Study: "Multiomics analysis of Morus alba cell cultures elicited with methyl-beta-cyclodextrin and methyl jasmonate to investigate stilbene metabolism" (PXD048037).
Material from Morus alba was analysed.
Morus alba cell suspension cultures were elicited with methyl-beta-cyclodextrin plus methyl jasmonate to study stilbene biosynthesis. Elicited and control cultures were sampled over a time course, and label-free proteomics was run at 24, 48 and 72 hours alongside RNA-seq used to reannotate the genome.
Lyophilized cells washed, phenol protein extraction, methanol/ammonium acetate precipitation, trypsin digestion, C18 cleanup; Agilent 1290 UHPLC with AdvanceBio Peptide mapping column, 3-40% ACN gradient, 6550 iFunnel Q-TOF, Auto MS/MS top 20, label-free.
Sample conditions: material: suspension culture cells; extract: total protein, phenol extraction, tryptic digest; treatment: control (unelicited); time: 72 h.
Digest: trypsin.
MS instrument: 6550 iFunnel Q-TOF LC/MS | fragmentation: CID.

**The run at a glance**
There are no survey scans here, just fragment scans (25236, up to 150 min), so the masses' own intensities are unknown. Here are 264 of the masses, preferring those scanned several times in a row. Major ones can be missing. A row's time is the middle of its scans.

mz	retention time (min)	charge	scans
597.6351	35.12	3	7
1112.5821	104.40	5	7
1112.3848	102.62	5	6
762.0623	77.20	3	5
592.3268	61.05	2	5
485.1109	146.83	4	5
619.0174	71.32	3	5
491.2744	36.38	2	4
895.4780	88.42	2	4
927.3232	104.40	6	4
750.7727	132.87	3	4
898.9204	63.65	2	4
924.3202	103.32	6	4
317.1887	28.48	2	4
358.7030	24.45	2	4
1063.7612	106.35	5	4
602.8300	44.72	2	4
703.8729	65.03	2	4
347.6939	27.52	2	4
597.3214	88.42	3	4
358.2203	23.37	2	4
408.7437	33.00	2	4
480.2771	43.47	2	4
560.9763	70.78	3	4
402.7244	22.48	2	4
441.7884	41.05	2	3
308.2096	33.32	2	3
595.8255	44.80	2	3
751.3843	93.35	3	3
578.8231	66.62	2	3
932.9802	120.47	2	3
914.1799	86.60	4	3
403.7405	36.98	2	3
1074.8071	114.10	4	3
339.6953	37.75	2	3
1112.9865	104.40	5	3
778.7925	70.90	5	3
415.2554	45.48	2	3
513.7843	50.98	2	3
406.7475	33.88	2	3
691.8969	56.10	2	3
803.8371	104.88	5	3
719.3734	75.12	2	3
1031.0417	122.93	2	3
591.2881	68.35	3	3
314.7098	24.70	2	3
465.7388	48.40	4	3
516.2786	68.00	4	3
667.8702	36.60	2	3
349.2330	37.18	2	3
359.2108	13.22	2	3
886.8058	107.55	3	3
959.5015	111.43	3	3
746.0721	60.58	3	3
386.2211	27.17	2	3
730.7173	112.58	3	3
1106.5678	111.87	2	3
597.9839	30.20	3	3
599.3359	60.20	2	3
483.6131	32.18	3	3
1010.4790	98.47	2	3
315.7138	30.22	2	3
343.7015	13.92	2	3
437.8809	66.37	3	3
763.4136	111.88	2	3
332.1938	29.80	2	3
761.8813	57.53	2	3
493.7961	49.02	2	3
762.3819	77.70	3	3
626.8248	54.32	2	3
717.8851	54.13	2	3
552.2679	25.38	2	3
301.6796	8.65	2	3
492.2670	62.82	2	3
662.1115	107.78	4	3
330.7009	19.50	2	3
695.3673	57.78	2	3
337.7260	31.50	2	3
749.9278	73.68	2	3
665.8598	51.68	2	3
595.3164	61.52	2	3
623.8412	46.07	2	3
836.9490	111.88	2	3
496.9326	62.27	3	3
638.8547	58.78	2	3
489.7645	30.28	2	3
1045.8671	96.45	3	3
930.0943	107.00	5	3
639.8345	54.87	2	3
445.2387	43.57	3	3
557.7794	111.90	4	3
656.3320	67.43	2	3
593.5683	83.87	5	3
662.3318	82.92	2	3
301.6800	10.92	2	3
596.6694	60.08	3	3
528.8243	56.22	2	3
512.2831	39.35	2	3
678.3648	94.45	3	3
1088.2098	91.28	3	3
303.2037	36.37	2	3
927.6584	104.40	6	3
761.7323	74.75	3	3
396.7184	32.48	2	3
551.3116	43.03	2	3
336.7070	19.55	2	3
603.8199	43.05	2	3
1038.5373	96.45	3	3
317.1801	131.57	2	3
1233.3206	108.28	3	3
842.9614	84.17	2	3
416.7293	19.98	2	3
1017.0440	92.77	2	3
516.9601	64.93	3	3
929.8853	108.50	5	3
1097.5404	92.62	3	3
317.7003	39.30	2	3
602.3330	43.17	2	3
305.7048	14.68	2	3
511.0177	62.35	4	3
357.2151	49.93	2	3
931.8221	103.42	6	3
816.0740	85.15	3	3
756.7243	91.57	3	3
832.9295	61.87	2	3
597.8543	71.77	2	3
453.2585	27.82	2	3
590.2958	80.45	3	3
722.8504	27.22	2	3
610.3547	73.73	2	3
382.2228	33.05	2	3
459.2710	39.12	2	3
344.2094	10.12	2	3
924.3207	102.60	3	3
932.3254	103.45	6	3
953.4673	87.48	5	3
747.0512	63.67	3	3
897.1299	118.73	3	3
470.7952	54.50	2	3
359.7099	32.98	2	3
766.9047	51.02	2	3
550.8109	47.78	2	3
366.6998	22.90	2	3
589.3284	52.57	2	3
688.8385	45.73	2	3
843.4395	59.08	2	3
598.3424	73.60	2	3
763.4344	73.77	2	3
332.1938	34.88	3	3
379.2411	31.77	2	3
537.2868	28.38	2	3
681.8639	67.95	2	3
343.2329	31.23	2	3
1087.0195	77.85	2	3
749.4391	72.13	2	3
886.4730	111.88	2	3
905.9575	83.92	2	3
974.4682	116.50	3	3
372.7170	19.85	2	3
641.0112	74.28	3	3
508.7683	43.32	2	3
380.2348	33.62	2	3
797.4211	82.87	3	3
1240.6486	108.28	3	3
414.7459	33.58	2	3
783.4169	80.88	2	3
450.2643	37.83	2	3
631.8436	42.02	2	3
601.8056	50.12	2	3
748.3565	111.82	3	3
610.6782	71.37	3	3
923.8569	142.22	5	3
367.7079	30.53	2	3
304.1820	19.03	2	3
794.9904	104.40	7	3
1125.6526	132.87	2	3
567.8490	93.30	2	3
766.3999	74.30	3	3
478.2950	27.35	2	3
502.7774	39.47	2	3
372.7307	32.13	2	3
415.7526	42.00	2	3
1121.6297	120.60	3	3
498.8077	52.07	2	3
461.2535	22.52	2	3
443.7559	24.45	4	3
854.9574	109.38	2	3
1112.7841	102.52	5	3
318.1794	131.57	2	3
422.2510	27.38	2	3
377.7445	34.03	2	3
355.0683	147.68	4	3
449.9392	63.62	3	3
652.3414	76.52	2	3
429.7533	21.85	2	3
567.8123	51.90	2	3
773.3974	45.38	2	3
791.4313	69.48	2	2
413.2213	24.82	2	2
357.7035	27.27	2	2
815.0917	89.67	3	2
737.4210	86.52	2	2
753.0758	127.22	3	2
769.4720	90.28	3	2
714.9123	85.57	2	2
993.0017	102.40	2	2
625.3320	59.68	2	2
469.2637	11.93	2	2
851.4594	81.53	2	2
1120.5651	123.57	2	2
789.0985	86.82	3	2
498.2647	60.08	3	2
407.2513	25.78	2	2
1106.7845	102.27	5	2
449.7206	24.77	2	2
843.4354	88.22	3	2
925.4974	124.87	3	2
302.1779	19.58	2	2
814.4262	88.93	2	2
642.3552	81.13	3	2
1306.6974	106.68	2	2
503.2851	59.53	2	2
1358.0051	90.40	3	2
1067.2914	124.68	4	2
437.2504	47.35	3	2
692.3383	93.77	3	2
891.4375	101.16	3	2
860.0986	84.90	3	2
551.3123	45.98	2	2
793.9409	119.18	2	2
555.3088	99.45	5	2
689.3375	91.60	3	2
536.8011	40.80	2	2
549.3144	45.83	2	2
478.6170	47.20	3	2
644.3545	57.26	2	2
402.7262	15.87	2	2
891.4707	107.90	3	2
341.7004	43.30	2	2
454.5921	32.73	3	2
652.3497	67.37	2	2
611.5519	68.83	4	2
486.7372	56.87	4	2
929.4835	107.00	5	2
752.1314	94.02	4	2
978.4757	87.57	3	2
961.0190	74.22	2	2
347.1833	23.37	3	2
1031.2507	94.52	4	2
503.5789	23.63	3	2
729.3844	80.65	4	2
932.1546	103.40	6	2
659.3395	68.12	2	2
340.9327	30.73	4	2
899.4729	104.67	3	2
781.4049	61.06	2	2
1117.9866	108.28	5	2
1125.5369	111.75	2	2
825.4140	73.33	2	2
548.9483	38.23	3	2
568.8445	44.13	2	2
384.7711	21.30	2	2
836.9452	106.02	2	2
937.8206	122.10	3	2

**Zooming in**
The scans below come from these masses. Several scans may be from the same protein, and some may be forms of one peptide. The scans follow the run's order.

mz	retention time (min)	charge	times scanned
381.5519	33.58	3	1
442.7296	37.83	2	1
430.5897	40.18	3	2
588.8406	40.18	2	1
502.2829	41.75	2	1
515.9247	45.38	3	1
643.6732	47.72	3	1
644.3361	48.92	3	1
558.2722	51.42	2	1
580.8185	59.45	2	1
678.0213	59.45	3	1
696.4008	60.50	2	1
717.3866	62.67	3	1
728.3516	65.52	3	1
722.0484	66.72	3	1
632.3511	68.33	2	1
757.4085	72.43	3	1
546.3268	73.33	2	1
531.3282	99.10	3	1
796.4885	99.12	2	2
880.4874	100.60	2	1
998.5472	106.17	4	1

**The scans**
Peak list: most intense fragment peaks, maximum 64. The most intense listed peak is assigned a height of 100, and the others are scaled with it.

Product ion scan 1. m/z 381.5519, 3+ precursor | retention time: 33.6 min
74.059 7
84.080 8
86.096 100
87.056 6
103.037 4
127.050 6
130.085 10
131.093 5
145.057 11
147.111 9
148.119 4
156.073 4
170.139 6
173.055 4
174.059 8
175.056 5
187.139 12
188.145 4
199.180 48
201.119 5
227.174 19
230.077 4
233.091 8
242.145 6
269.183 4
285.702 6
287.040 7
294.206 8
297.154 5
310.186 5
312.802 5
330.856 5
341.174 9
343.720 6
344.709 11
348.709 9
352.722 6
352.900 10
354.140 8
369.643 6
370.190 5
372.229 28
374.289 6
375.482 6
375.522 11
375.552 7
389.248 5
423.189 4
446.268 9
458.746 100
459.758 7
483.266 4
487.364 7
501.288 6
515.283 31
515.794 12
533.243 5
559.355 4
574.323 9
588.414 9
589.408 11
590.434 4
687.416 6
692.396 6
Labelled peaks:
74.059: y1++
84.080: imm K-NH3
86.096: imm L/I
130.085: y1-NH3
147.111: y1
173.055: internal-GD
199.180: a2
227.174: b2
375.552: precursor-H2O+++
458.746: y9++
515.283: y10++
574.323: y5
687.416: y6
Assignment: LIGGDLDGVRK
Confidence in the match: medium
Protein: Proton pump-interactor 1 (L484_011324, W9QMM9, Morus notabilis), if the peptide is right

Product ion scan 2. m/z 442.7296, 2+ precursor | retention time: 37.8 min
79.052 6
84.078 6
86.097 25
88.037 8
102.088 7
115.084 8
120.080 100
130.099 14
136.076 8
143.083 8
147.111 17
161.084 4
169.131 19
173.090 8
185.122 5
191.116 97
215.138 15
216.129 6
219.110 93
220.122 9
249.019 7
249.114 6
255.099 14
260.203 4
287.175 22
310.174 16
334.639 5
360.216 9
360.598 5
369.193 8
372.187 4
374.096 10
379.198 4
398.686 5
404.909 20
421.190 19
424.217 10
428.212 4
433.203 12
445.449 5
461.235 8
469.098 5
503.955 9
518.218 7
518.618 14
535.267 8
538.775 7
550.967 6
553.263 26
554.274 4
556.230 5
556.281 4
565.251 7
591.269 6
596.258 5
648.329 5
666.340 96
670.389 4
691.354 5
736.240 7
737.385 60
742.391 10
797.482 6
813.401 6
Labelled peaks:
86.097: imm L/I
120.080: imm F
136.076: imm Y
147.111: y1
191.116: a2
219.110: b2
310.174: y2
369.193: y6++
424.217: y3
428.212: internal-ALEN
461.235: b4
553.263: y4
648.329: y5-H2O
666.340: y5
737.385: y6
Assignment: FALENYK
Confidence in the match: high
Protein: Probable voltage-gated potassium channel subunit beta (L484_017907, W9R938, Morus notabilis)

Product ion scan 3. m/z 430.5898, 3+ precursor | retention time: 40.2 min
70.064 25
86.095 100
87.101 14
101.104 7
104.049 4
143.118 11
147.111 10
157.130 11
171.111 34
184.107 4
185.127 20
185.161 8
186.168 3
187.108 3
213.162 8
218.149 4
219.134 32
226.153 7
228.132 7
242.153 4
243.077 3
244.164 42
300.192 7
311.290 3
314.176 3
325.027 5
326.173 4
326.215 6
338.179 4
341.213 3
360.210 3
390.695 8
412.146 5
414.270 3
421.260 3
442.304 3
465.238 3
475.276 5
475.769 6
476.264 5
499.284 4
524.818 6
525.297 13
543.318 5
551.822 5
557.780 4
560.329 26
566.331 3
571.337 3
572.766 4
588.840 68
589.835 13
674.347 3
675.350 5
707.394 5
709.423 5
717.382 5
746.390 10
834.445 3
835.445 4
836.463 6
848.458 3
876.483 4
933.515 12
Labelled peaks:
70.064: imm P
86.095: imm L/I
143.118: a2
147.111: y1
171.111: b2
226.153: y2-H2O
228.132: internal-GAV
242.153: b3
244.164: y2
341.213: b4
360.210: b7++
442.304: y4
475.276: y8++
524.818: y9++
551.822: y10-NH3++
560.329: y10++
571.337: y5
588.840: y11++
836.463: y7
848.458: b8
Assignment: LGAVLQHEVVPK
Confidence in the match: high
Protein: Mitochondrial outer membrane protein porin 2 (L484_009397, W9RIY9, Morus notabilis)

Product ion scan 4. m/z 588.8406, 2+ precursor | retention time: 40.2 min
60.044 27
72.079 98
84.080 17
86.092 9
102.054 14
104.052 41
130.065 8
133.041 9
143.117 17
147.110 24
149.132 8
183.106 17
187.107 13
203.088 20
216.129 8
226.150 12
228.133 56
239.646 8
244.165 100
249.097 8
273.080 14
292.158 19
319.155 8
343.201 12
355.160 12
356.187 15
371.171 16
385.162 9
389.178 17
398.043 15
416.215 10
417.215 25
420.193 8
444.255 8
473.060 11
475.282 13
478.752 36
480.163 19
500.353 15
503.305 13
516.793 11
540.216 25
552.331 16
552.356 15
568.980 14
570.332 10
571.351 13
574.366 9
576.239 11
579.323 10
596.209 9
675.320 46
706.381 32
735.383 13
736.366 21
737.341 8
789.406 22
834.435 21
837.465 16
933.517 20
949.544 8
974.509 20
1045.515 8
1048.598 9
Compared with scan 3, this peptide measures about 113.08 Da lighter. Shared peaks include scan 3's y1, y2, y5 and y8++. Moved by the same mass: scan 3's b4 to 228.133 (b3 here), b8 to 735.383 (b7 here).
Labelled peaks:
72.079: imm V
84.080: imm K-NH3
102.054: imm E
147.110: y1
228.133: b3
244.165: y2
475.282: y8++
571.351: y5
735.383: b7
834.435: b8
933.517: b9
949.544: y8
1048.598: y9
Assignment: GAVLQHEVVPK
Confidence in the match: high
Protein: Mitochondrial outer membrane protein porin 2 (L484_009397, W9RIY9, Morus notabilis)

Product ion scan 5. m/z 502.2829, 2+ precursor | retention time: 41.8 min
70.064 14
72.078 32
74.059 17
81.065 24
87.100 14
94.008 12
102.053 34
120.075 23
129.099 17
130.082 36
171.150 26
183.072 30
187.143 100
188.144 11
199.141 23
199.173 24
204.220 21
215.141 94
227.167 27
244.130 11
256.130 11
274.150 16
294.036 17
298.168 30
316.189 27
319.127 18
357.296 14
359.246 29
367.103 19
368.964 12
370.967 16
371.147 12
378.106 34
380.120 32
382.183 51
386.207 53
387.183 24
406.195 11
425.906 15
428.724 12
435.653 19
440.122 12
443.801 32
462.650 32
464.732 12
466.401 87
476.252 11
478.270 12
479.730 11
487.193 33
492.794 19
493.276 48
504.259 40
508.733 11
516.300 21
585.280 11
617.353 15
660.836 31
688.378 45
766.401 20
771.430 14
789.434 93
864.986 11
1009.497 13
Labelled peaks:
72.078: imm V
74.059: a1
187.143: a2
215.141: b2
316.189: b3
387.183: y3-H2O
493.276: precursor-H2O++
504.259: y4
617.353: y5
688.378: y6
771.430: y7-H2O
789.434: y7
Assignment: TLTALVEEK
Confidence in the match: fairly high
Protein: Naringenin,2-oxoglutarate 3-dioxygenase (F3H, A0A1D8KVT4, Morus alba)

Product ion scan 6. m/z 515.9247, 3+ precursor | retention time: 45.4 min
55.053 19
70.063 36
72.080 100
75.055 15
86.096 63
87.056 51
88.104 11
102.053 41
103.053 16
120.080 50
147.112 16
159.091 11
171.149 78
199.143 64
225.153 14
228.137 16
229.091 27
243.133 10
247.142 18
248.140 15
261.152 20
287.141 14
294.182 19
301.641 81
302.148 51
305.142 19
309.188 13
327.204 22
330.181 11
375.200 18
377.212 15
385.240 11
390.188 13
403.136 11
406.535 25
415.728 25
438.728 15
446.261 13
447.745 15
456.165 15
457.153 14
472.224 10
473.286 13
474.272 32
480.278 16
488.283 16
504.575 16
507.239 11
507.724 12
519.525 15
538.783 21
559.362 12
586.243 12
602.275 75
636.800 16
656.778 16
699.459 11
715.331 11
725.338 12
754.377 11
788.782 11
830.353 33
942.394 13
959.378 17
Labelled peaks:
70.063: imm P
72.080: imm V
86.096: imm L/I
87.056: imm N
120.080: imm F
147.112: y1
171.149: a2
199.143: b2
229.091: internal-GGN
243.133: internal-LE
261.152: y2
301.641: y5++
309.188: b4-H2O
327.204: b4
375.200: internal-VGAF
474.272: b5
602.275: y5
636.800: y12-H2O++
715.331: y14-NH3++
830.353: y8
942.394: y9-NH3
Assignment: VVGAFLEGGNPDENK
Confidence in the match: high
Protein: monodehydroascorbate reductase (NADH) (L484_013778, W9QI51, Morus notabilis)

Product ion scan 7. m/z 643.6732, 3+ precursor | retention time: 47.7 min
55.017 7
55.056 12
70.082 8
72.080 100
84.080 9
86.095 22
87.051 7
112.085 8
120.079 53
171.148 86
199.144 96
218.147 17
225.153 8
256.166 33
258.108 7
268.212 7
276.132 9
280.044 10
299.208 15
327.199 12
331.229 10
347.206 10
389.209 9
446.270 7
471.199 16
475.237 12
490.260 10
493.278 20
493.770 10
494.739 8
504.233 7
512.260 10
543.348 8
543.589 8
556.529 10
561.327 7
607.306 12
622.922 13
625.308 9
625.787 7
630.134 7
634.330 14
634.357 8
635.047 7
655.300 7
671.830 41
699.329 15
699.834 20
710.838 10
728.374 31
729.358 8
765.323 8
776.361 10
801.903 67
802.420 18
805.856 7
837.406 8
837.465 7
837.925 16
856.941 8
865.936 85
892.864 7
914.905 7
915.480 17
Labelled peaks:
72.080: imm V
84.080: imm K-NH3
86.095: imm L/I
120.079: imm F
171.148: a2
199.144: b2
218.147: y2
256.166: b3
276.132: internal-GAF
299.208: a4
327.199: b4
331.229: y3
493.278: y9++
607.306: y12++
655.300: internal-PDENKA
671.830: y13++
728.374: y14++
801.903: y15++
856.941: y17-H2O++
865.936: y17++
915.480: y18++
Assignment: VVGAFLEGGNPDENKAIAK
Confidence in the match: high
Protein: monodehydroascorbate reductase (NADH) (L484_013778, W9QI51, Morus notabilis)

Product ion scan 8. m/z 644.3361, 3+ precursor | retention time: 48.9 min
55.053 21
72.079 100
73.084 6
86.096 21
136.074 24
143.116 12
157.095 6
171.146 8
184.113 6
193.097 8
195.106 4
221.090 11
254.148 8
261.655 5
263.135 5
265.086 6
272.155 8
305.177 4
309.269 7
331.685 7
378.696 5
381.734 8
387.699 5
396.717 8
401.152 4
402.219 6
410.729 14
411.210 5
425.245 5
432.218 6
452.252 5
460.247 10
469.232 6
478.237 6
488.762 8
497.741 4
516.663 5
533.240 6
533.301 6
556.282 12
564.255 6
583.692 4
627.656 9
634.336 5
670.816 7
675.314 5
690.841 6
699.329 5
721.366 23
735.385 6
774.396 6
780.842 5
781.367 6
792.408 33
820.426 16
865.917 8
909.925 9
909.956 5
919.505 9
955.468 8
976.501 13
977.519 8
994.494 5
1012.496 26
Labelled peaks:
72.079: imm V
86.096: imm L/I
136.074: imm Y
157.095: internal-GV
193.097: internal-GY-CO
221.090: internal-GY
305.177: y3
387.699: y8-H2O++
460.247: b9++
469.232: y9-H2O++
478.237: y9++
488.762: b10++
497.741: y10-H2O++
533.240: b5-H2O
556.282: y11++
634.336: y6
690.841: b14-H2O++
721.366: b7
735.385: y7
774.396: y8-H2O
792.408: y8
820.426: b8
919.505: b9
955.468: y9
994.494: y10-H2O
1012.496: y10
Assignment: ELNHGVAVVGYGTTLDGTK
Confidence in the match: high
Protein: Vignain (L484_018940, W9RJW0, Morus notabilis)

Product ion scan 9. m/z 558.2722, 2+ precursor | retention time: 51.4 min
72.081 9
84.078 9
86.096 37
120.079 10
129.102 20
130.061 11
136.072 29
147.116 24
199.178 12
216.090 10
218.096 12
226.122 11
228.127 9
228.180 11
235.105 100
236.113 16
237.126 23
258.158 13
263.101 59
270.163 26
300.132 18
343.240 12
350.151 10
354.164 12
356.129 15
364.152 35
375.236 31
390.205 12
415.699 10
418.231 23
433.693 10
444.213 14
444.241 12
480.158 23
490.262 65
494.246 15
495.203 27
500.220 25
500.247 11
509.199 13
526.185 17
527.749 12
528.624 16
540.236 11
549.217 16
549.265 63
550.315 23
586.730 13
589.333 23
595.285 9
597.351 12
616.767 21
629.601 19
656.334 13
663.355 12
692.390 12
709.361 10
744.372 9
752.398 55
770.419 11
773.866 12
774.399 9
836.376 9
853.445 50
Labelled peaks:
72.081: imm V
86.096: imm L/I
120.079: imm F
263.101: b2
364.152: b3
375.236: y3
490.262: y4
549.265: precursor-H2O++
589.333: y5
752.398: y6
853.445: y7
Assignment: DFTYVDLSR
Confidence in the match: high
Protein: Polygalacturonase inhibitor (L484_028060, W9S814, Morus notabilis)

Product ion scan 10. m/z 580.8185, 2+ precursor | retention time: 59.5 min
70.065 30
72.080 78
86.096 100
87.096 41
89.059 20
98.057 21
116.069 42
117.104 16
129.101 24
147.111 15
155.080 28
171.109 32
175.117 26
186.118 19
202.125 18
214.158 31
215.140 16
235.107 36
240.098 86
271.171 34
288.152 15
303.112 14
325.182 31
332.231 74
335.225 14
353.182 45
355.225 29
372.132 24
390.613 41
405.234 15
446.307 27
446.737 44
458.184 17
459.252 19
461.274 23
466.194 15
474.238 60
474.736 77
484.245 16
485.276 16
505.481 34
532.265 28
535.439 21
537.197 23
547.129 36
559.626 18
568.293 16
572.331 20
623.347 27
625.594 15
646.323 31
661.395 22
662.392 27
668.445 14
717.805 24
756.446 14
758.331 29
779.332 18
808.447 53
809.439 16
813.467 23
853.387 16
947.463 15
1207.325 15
Labelled peaks:
70.065: imm P
86.096: imm L/I
129.101: y1-H2O
147.111: y1
155.080: a2
240.098: b3
332.231: y3
353.182: b4
461.274: y8++
661.395: y6
808.447: y7
Assignment: (fo)-GPGLFSEIGKK
Confidence in the match: fairly high
Protein: Mitochondrial outer membrane protein porin 2 (L484_009397, W9RIY9, Morus notabilis)

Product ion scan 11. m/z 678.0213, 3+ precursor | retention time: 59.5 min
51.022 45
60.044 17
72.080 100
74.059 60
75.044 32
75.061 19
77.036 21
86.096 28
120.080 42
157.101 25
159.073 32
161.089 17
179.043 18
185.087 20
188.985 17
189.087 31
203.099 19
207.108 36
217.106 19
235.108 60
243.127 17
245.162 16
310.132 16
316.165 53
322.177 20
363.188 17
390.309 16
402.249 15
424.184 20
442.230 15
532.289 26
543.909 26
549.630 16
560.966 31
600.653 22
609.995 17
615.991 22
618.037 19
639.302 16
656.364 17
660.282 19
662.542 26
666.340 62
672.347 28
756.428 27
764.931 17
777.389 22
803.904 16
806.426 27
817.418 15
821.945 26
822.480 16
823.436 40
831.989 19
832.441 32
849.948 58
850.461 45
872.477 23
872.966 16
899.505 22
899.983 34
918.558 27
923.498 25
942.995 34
Labelled peaks:
60.044: imm S
72.080: imm V
74.059: y1++
86.096: imm L/I
120.080: imm F
235.108: b2
316.165: b3-H2O
672.347: precursor-NH3+++
806.426: y16++
849.948: y17++
918.558: y9
942.995: y19++
Assignment: FSVSTYSDAGVALTSTAVKK
Confidence in the match: fairly high
Protein: Mitochondrial outer membrane protein porin 2 (L484_009397, W9RIY9, Morus notabilis)

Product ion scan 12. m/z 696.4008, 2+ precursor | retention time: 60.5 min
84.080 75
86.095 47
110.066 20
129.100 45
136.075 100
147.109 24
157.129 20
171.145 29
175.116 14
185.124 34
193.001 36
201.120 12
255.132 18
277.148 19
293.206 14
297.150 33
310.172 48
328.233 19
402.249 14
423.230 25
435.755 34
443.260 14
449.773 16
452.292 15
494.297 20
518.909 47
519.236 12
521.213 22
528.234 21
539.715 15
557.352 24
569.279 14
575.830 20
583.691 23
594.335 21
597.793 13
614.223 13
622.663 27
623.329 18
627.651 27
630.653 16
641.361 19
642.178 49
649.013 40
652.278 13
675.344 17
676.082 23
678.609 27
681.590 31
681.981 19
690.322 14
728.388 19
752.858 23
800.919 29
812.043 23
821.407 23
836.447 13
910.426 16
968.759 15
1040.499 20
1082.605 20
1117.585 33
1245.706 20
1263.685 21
Labelled peaks:
84.080: imm K-NH3
86.095: imm L/I
129.100: y1-H2O
136.075: imm Y
147.109: y1
310.172: y2
443.260: b5
494.297: y4
623.329: b13++
728.388: b8
836.447: y8
1082.605: b12
1245.706: b13
1263.685: y13
Assignment: KGGLSIGDVAAIYK
Confidence in the match: high
Protein: Mitochondrial outer membrane protein porin 2 (L484_009397, W9RIY9, Morus notabilis)

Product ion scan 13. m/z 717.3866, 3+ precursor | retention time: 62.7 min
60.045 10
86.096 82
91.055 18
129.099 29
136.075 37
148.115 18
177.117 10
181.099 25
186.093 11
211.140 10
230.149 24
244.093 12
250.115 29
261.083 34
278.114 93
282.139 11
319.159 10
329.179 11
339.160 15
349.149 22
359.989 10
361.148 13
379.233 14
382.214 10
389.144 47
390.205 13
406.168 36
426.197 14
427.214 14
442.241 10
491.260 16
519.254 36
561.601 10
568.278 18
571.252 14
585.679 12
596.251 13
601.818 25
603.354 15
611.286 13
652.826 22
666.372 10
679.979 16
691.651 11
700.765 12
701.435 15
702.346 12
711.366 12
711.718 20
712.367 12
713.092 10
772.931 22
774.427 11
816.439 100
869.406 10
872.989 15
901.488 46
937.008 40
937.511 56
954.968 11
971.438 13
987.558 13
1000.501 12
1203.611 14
Labelled peaks:
60.045: imm S
86.096: imm L/I
136.075: imm Y
250.115: a2
261.083: b2-NH3
278.114: b2
319.159: y3
329.179: internal-AGIS
349.149: b3
389.144: b4-NH3
406.168: b4
491.260: a5
519.254: b5
601.818: y12++
711.366: precursor-H2O+++
711.718: precursor-NH3+++
772.931: y15++
816.439: y16++
872.989: y17++
901.488: y18++
937.008: y19++
937.511: y19++ 13C
Assignment: YNAGISVTK(me)PDSSASIILGDK
Confidence in the match: very low
Next best: YNAGISVTKPD(me)SSASIILGDK (very low)
The doubt is over which residue is modified.
Protein: Mitochondrial outer membrane protein porin 2 (L484_009397, W9RIY9, Morus notabilis), if the peptide is right

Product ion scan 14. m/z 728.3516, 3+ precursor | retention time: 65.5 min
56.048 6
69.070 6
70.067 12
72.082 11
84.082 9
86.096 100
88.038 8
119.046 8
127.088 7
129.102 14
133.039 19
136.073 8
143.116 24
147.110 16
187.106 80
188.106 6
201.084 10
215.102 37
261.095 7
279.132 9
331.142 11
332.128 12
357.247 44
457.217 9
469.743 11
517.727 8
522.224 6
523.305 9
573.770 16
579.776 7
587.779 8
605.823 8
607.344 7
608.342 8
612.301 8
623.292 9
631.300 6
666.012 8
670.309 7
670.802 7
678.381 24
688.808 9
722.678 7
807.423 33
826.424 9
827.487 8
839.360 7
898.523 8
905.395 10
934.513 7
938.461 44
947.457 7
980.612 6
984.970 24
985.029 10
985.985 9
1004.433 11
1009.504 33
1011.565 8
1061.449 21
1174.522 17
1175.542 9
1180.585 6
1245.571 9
Labelled peaks:
70.067: imm P
72.082: imm V
84.082: imm K-NH3
86.096: imm L/I
88.038: a1
129.102: y1-H2O
136.073: imm Y
147.110: y1
187.106: a2
215.102: b2
331.142: internal-GLC(cam)
332.128: internal-AME
357.247: y3
469.743: y8++
522.224: b10-H2O++
587.779: b11++
607.344: y5
623.292: b12++
678.381: y6
688.808: b13++
722.678: precursor-NH3+++
807.423: y7
905.395: b17-NH3++
938.461: y8
984.970: y18++
1004.433: b9
1009.504: y9
1061.449: b10
1174.522: b11
1245.571: b12
Assignment: DVSN(deam)KEGLC(cam)GIAMEASYPIK
Confidence in the match: fairly high
Protein: Vignain (L484_018940, W9RJW0, Morus notabilis)

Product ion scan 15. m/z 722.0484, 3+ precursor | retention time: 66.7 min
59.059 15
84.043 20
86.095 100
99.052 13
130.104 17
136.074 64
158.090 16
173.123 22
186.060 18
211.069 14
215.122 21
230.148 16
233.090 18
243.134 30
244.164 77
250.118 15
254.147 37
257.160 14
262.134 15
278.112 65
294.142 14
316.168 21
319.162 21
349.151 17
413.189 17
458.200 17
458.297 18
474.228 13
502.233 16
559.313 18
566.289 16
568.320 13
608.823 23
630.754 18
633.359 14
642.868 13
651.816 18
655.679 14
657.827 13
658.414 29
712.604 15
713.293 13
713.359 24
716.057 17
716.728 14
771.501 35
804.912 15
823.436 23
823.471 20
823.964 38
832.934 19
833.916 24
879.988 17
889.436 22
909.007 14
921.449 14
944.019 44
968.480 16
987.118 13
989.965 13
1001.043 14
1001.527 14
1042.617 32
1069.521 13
Labelled peaks:
86.095: imm L/I
136.074: imm Y
250.118: a2
278.112: b2
319.162: y3
349.151: b3
502.233: b5-NH3
658.414: y6
823.436: y16++
879.988: y17++
944.019: y19++
1001.043: y20++
1001.527: y10-NH3
Assignment: YNAGISVTKPDSS(fo)ASIILGDK
Confidence in the match: very low
Next best: YNAGISVTKPDSSAS(fo)IILGDK (very low); YNAGISVTKPDS(fo)SASIILGDK (very low); YNAGIS(fo)VTKPDSSASIILGDK (very low)
The doubt is over which residue is modified.
Protein: Mitochondrial outer membrane protein porin 2 (L484_009397, W9RIY9, Morus notabilis), if the peptide is right

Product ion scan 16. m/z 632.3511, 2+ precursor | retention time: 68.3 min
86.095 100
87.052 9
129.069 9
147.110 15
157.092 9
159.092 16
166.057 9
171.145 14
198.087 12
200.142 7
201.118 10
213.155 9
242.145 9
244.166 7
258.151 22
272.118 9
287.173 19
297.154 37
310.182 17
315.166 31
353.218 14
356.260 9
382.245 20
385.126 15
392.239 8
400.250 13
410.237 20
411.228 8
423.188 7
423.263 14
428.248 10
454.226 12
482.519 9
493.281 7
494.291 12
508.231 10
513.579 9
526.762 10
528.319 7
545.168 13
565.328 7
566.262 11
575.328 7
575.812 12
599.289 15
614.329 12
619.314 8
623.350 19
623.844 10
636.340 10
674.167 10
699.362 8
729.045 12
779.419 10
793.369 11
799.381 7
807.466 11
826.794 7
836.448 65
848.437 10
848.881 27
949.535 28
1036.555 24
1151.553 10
Against scan 12, the neutral mass is about 128.10 Da lighter. The peaks in common include that scan's y1, y4 and y8. Moved by the same mass: scan 12's b5 to 315.166 (b4 here).
Labelled peaks:
86.095: imm L/I
147.110: y1
200.142: a3
297.154: b4-H2O
310.182: y2
315.166: b4
410.237: b5-H2O
423.263: y3
428.248: b5
494.291: y4
565.328: y5
575.328: y11++
623.350: precursor-H2O++
623.844: precursor-NH3++
699.362: b8
779.419: y7
836.448: y8
949.535: y9
1036.555: y10
Assignment: GGLSIGDVAAIYK
Confidence in the match: high
Protein: Mitochondrial outer membrane protein porin 2 (L484_009397, W9RIY9, Morus notabilis)

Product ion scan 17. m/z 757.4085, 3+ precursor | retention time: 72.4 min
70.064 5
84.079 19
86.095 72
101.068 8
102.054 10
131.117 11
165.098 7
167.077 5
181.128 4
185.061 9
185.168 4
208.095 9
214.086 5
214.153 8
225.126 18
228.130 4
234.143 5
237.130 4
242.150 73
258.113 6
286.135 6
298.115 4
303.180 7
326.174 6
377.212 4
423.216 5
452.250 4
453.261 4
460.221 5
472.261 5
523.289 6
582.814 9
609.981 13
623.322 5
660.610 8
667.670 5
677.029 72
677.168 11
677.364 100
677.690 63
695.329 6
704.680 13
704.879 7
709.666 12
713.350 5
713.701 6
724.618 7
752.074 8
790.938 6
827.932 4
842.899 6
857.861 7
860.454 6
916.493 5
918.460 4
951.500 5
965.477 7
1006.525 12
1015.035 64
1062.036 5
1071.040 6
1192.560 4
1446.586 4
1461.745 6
Labelled peaks:
70.064: imm P
86.095: imm L/I
102.054: imm E
214.153: a2
225.126: b2-NH3
234.143: y2
242.150: b2
452.250: y4
523.289: y5
677.029: y19+++
677.364: y19+++ 13C
918.460: y9-H2O
1006.525: y19-NH3++
1015.035: y19++
Assignment: IQPPVESLDQVKNEGLAFASK
Confidence in the match: low
Protein: monodehydroascorbate reductase (NADH) (L484_013778, W9QI51, Morus notabilis), if the peptide is right

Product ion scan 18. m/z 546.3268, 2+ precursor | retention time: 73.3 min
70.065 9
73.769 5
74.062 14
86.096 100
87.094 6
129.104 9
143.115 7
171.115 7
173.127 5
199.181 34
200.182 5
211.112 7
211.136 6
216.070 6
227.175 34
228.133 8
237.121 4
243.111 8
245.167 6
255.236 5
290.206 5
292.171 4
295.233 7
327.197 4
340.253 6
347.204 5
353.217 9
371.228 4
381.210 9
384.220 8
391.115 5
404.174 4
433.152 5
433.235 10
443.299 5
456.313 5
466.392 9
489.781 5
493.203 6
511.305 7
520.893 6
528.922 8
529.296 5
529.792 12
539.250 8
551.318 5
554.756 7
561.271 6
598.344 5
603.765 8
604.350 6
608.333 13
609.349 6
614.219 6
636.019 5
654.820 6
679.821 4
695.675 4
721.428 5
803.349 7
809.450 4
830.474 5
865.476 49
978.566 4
Labelled peaks:
86.096: imm L/I
199.181: a2
227.175: b2
228.133: internal-LGG
353.217: b4-H2O
371.228: b4
381.210: y3
433.235: y9++
489.781: y10++
551.318: y5
608.333: y6
721.428: y7
865.476: y9
978.566: y10
Assignment: LLGSLGGIFSK
Confidence in the match: high
Protein: SNAP25-like protein (L484_015252, W9RUV3, Morus notabilis)

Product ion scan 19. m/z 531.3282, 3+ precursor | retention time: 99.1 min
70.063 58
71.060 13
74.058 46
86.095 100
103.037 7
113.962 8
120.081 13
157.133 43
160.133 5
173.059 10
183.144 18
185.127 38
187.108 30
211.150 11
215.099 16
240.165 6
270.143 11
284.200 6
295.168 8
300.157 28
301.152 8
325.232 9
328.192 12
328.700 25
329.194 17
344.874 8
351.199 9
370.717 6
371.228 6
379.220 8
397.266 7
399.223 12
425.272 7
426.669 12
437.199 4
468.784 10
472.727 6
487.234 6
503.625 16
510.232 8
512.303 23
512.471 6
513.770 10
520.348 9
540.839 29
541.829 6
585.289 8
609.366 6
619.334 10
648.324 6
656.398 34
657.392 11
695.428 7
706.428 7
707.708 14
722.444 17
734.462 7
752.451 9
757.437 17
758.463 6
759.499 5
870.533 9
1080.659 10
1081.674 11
Labelled peaks:
70.063: imm P
74.058: imm T
86.095: imm L/I
157.133: a2
185.127: b2
270.143: internal-TPA
300.157: b3
328.700: y6++
370.717: y7-NH3++
371.228: y3-H2O
379.220: y7++
399.223: b4
512.303: b5
540.839: y10++
609.366: b6
656.398: y6
695.428: y13-H2O++
722.444: b7
752.451: y14-NH3++
757.437: y7
870.533: y8
1080.659: y10
Assignment: AIDVIPLLTPAVLEK
Confidence in the match: high
Protein: Probable voltage-gated potassium channel subunit beta (L484_017907, W9R938, Morus notabilis)

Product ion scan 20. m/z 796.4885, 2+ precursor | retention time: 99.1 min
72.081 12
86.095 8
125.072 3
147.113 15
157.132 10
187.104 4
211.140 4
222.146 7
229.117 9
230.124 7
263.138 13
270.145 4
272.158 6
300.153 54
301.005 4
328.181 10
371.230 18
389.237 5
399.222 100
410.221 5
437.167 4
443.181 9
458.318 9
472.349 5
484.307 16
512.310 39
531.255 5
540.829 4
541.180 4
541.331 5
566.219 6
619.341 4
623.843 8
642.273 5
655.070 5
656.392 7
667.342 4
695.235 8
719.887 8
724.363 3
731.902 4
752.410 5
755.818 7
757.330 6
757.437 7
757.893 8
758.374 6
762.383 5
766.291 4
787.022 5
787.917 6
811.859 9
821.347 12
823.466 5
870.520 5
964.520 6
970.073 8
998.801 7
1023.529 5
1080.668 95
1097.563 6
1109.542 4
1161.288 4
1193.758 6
Same neutral mass as scan 19, at another charge and at about the same time. Shared peaks include scan 19's b3, b4, b5, y6, y7, y8, y10 and y10++.
Labelled peaks:
72.081: imm V
86.095: imm L/I
147.113: y1
157.132: a2
229.117: internal-ID
270.145: internal-TPA
272.158: a3
300.153: b3
371.230: y3-H2O
389.237: y3
399.222: b4
484.307: a5
512.310: b5
540.829: y10++
541.331: y5-H2O
656.392: y6
757.437: y7
870.520: y8
1080.668: y10
1193.758: y11
Assignment: AIDVIPLLTPAVLEK
Confidence in the match: high
Protein: Probable voltage-gated potassium channel subunit beta (L484_017907, W9R938, Morus notabilis)

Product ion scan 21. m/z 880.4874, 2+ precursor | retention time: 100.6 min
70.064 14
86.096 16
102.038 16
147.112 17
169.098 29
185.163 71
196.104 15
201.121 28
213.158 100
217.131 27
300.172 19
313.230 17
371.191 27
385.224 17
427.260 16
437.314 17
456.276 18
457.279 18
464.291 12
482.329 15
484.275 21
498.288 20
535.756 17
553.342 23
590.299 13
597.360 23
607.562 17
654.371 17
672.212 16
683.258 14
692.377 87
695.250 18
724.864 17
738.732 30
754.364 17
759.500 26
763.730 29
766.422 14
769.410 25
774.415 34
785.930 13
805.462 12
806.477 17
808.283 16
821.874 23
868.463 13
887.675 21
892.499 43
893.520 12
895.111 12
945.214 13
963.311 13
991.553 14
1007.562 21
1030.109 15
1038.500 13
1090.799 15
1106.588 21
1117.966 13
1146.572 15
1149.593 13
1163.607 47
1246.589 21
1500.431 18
Labelled peaks:
70.064: imm P
86.096: imm L/I
147.112: y1
185.163: a2
201.121: internal-SI
213.158: b2
427.260: b4
464.291: y4
484.275: b5
597.360: b6
654.371: b7
692.377: y6
724.864: y14++
769.410: b8
774.415: y15++
805.462: y7
868.463: b9
892.499: y8
991.553: y9
1106.588: y10
1146.572: y11-NH3
1163.607: y11
Assignment: VLVDGLGDVSIPMFGLK
Confidence in the match: high
Protein: 2,3-bisphosphoglycerate-independent phosphoglycerate mutase 1 (L484_009684, W9S310, Morus notabilis)

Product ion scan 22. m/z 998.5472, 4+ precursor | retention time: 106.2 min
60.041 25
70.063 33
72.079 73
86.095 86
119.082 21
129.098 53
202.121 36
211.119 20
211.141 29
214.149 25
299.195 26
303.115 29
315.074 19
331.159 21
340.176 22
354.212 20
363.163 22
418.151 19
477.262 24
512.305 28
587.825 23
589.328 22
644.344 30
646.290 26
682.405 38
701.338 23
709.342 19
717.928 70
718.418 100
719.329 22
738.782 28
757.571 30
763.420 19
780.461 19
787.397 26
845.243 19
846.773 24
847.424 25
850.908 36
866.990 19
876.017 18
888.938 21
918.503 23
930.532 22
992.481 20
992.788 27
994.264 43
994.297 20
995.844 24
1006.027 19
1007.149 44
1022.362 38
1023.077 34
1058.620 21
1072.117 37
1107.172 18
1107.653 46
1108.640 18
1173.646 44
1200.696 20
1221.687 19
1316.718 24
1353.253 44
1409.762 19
Labelled peaks:
70.063: imm P
72.079: imm V
86.095: imm L/I
211.141: b2-NH3
303.115: internal-C(cam)AA
331.159: internal-TGAT
418.151: internal-AWC(cam)
477.262: y5
644.344: y13++
717.928: b14++
930.532: b18++
1072.117: b21++
1107.653: b22++
1173.646: y12
1200.696: b23++
Assignment: KVNGLKPIADELGVPLSQLAVAWC(cam)AANPNVSSVITGATK as its M+2 isotope
Confidence in the match: low
Protein: Probable voltage-gated potassium channel subunit beta (L484_017907, W9R938, Morus notabilis), if the peptide is right

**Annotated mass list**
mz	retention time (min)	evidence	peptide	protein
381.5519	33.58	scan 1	LIGGDLDGVRK (uncertain)	Proton pump-interactor 1 (W9QMM9), if the peptide is right
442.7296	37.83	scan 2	FALENYK	Probable voltage-gated potassium channel subunit beta (W9R938)
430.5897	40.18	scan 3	LGAVLQHEVVPK	Mitochondrial outer membrane protein porin 2 (W9RIY9)
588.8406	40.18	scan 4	GAVLQHEVVPK	Mitochondrial outer membrane protein porin 2 (W9RIY9)
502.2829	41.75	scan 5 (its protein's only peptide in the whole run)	TLTALVEEK	F3H (rests on one peptide)
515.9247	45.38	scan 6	VVGAFLEGGNPDENK	monodehydroascorbate reductase (NADH) (W9QI51)
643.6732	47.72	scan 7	VVGAFLEGGNPDENKAIAK	monodehydroascorbate reductase (NADH) (W9QI51)
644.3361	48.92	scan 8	ELNHGVAVVGYGTTLDGTK	Vignain (W9RJW0)
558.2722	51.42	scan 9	DFTYVDLSR	Polygalacturonase inhibitor (W9S814)
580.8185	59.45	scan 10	(fo)-GPGLFSEIGKK	Mitochondrial outer membrane protein porin 2 (W9RIY9)
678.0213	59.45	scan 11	FSVSTYSDAGVALTSTAVKK	Mitochondrial outer membrane protein porin 2 (W9RIY9)
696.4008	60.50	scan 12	KGGLSIGDVAAIYK	Mitochondrial outer membrane protein porin 2 (W9RIY9)
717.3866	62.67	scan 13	YNAGISVTK(me)PDSSASIILGDK (only a guess)	Mitochondrial outer membrane protein porin 2 (W9RIY9), if the peptide is right
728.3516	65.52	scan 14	DVSN(deam)KEGLC(cam)GIAMEASYPIK	Vignain (W9RJW0)
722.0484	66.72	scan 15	YNAGISVTKPDSS(fo)ASIILGDK (only a guess)	Mitochondrial outer membrane protein porin 2 (W9RIY9), if the peptide is right
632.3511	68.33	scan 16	GGLSIGDVAAIYK	Mitochondrial outer membrane protein porin 2 (W9RIY9)
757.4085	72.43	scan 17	IQPPVESLDQVKNEGLAFASK (uncertain)	monodehydroascorbate reductase (NADH) (W9QI51), if the peptide is right
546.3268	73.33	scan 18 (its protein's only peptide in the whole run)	LLGSLGGIFSK	SNAP25-like protein (W9RUV3) (rests on one peptide)
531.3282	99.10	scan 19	AIDVIPLLTPAVLEK	Probable voltage-gated potassium channel subunit beta (W9R938)
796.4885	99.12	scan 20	AIDVIPLLTPAVLEK	Probable voltage-gated potassium channel subunit beta (W9R938)
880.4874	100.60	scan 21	VLVDGLGDVSIPMFGLK	2,3-bisphosphoglycerate-independent phosphoglycerate mutase 1 (W9S310)
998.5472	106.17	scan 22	KVNGLKPIADELGVPLSQLAVAWC(cam)AANPNVSSVITGATK as its M+2 isotope (uncertain)	Probable voltage-gated potassium channel subunit beta (W9R938), if the peptide is right

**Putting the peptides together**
- Scans 2, 19 and 20: 2 peptides of Probable voltage-gated potassium channel subunit beta (L484_017907, W9R938, Morus notabilis). These scans cover residues 230-236 and 298-312 of its 399 residues. Scan 22 may belong here too.
- Scans 3, 4, 10, 11, 12 and 16: 6 peptides of Mitochondrial outer membrane protein porin 2 (L484_009397, W9RIY9, Morus notabilis). These scans cover residues 4-14, 29-61 and 237-248 of its 276 residues. Scans 13 and 15 may belong here too.
- Scans 6 and 7: 2 peptides of monodehydroascorbate reductase (NADH) (L484_013778, W9QI51, Morus notabilis). These scans cover residues 419-437 of its 462 residues. Scan 17 may belong here too.
- Scans 8 and 14: 2 peptides of Vignain (L484_018940, W9RJW0, Morus notabilis). These scans cover residues 285-303 and 326-345 of its 362 residues.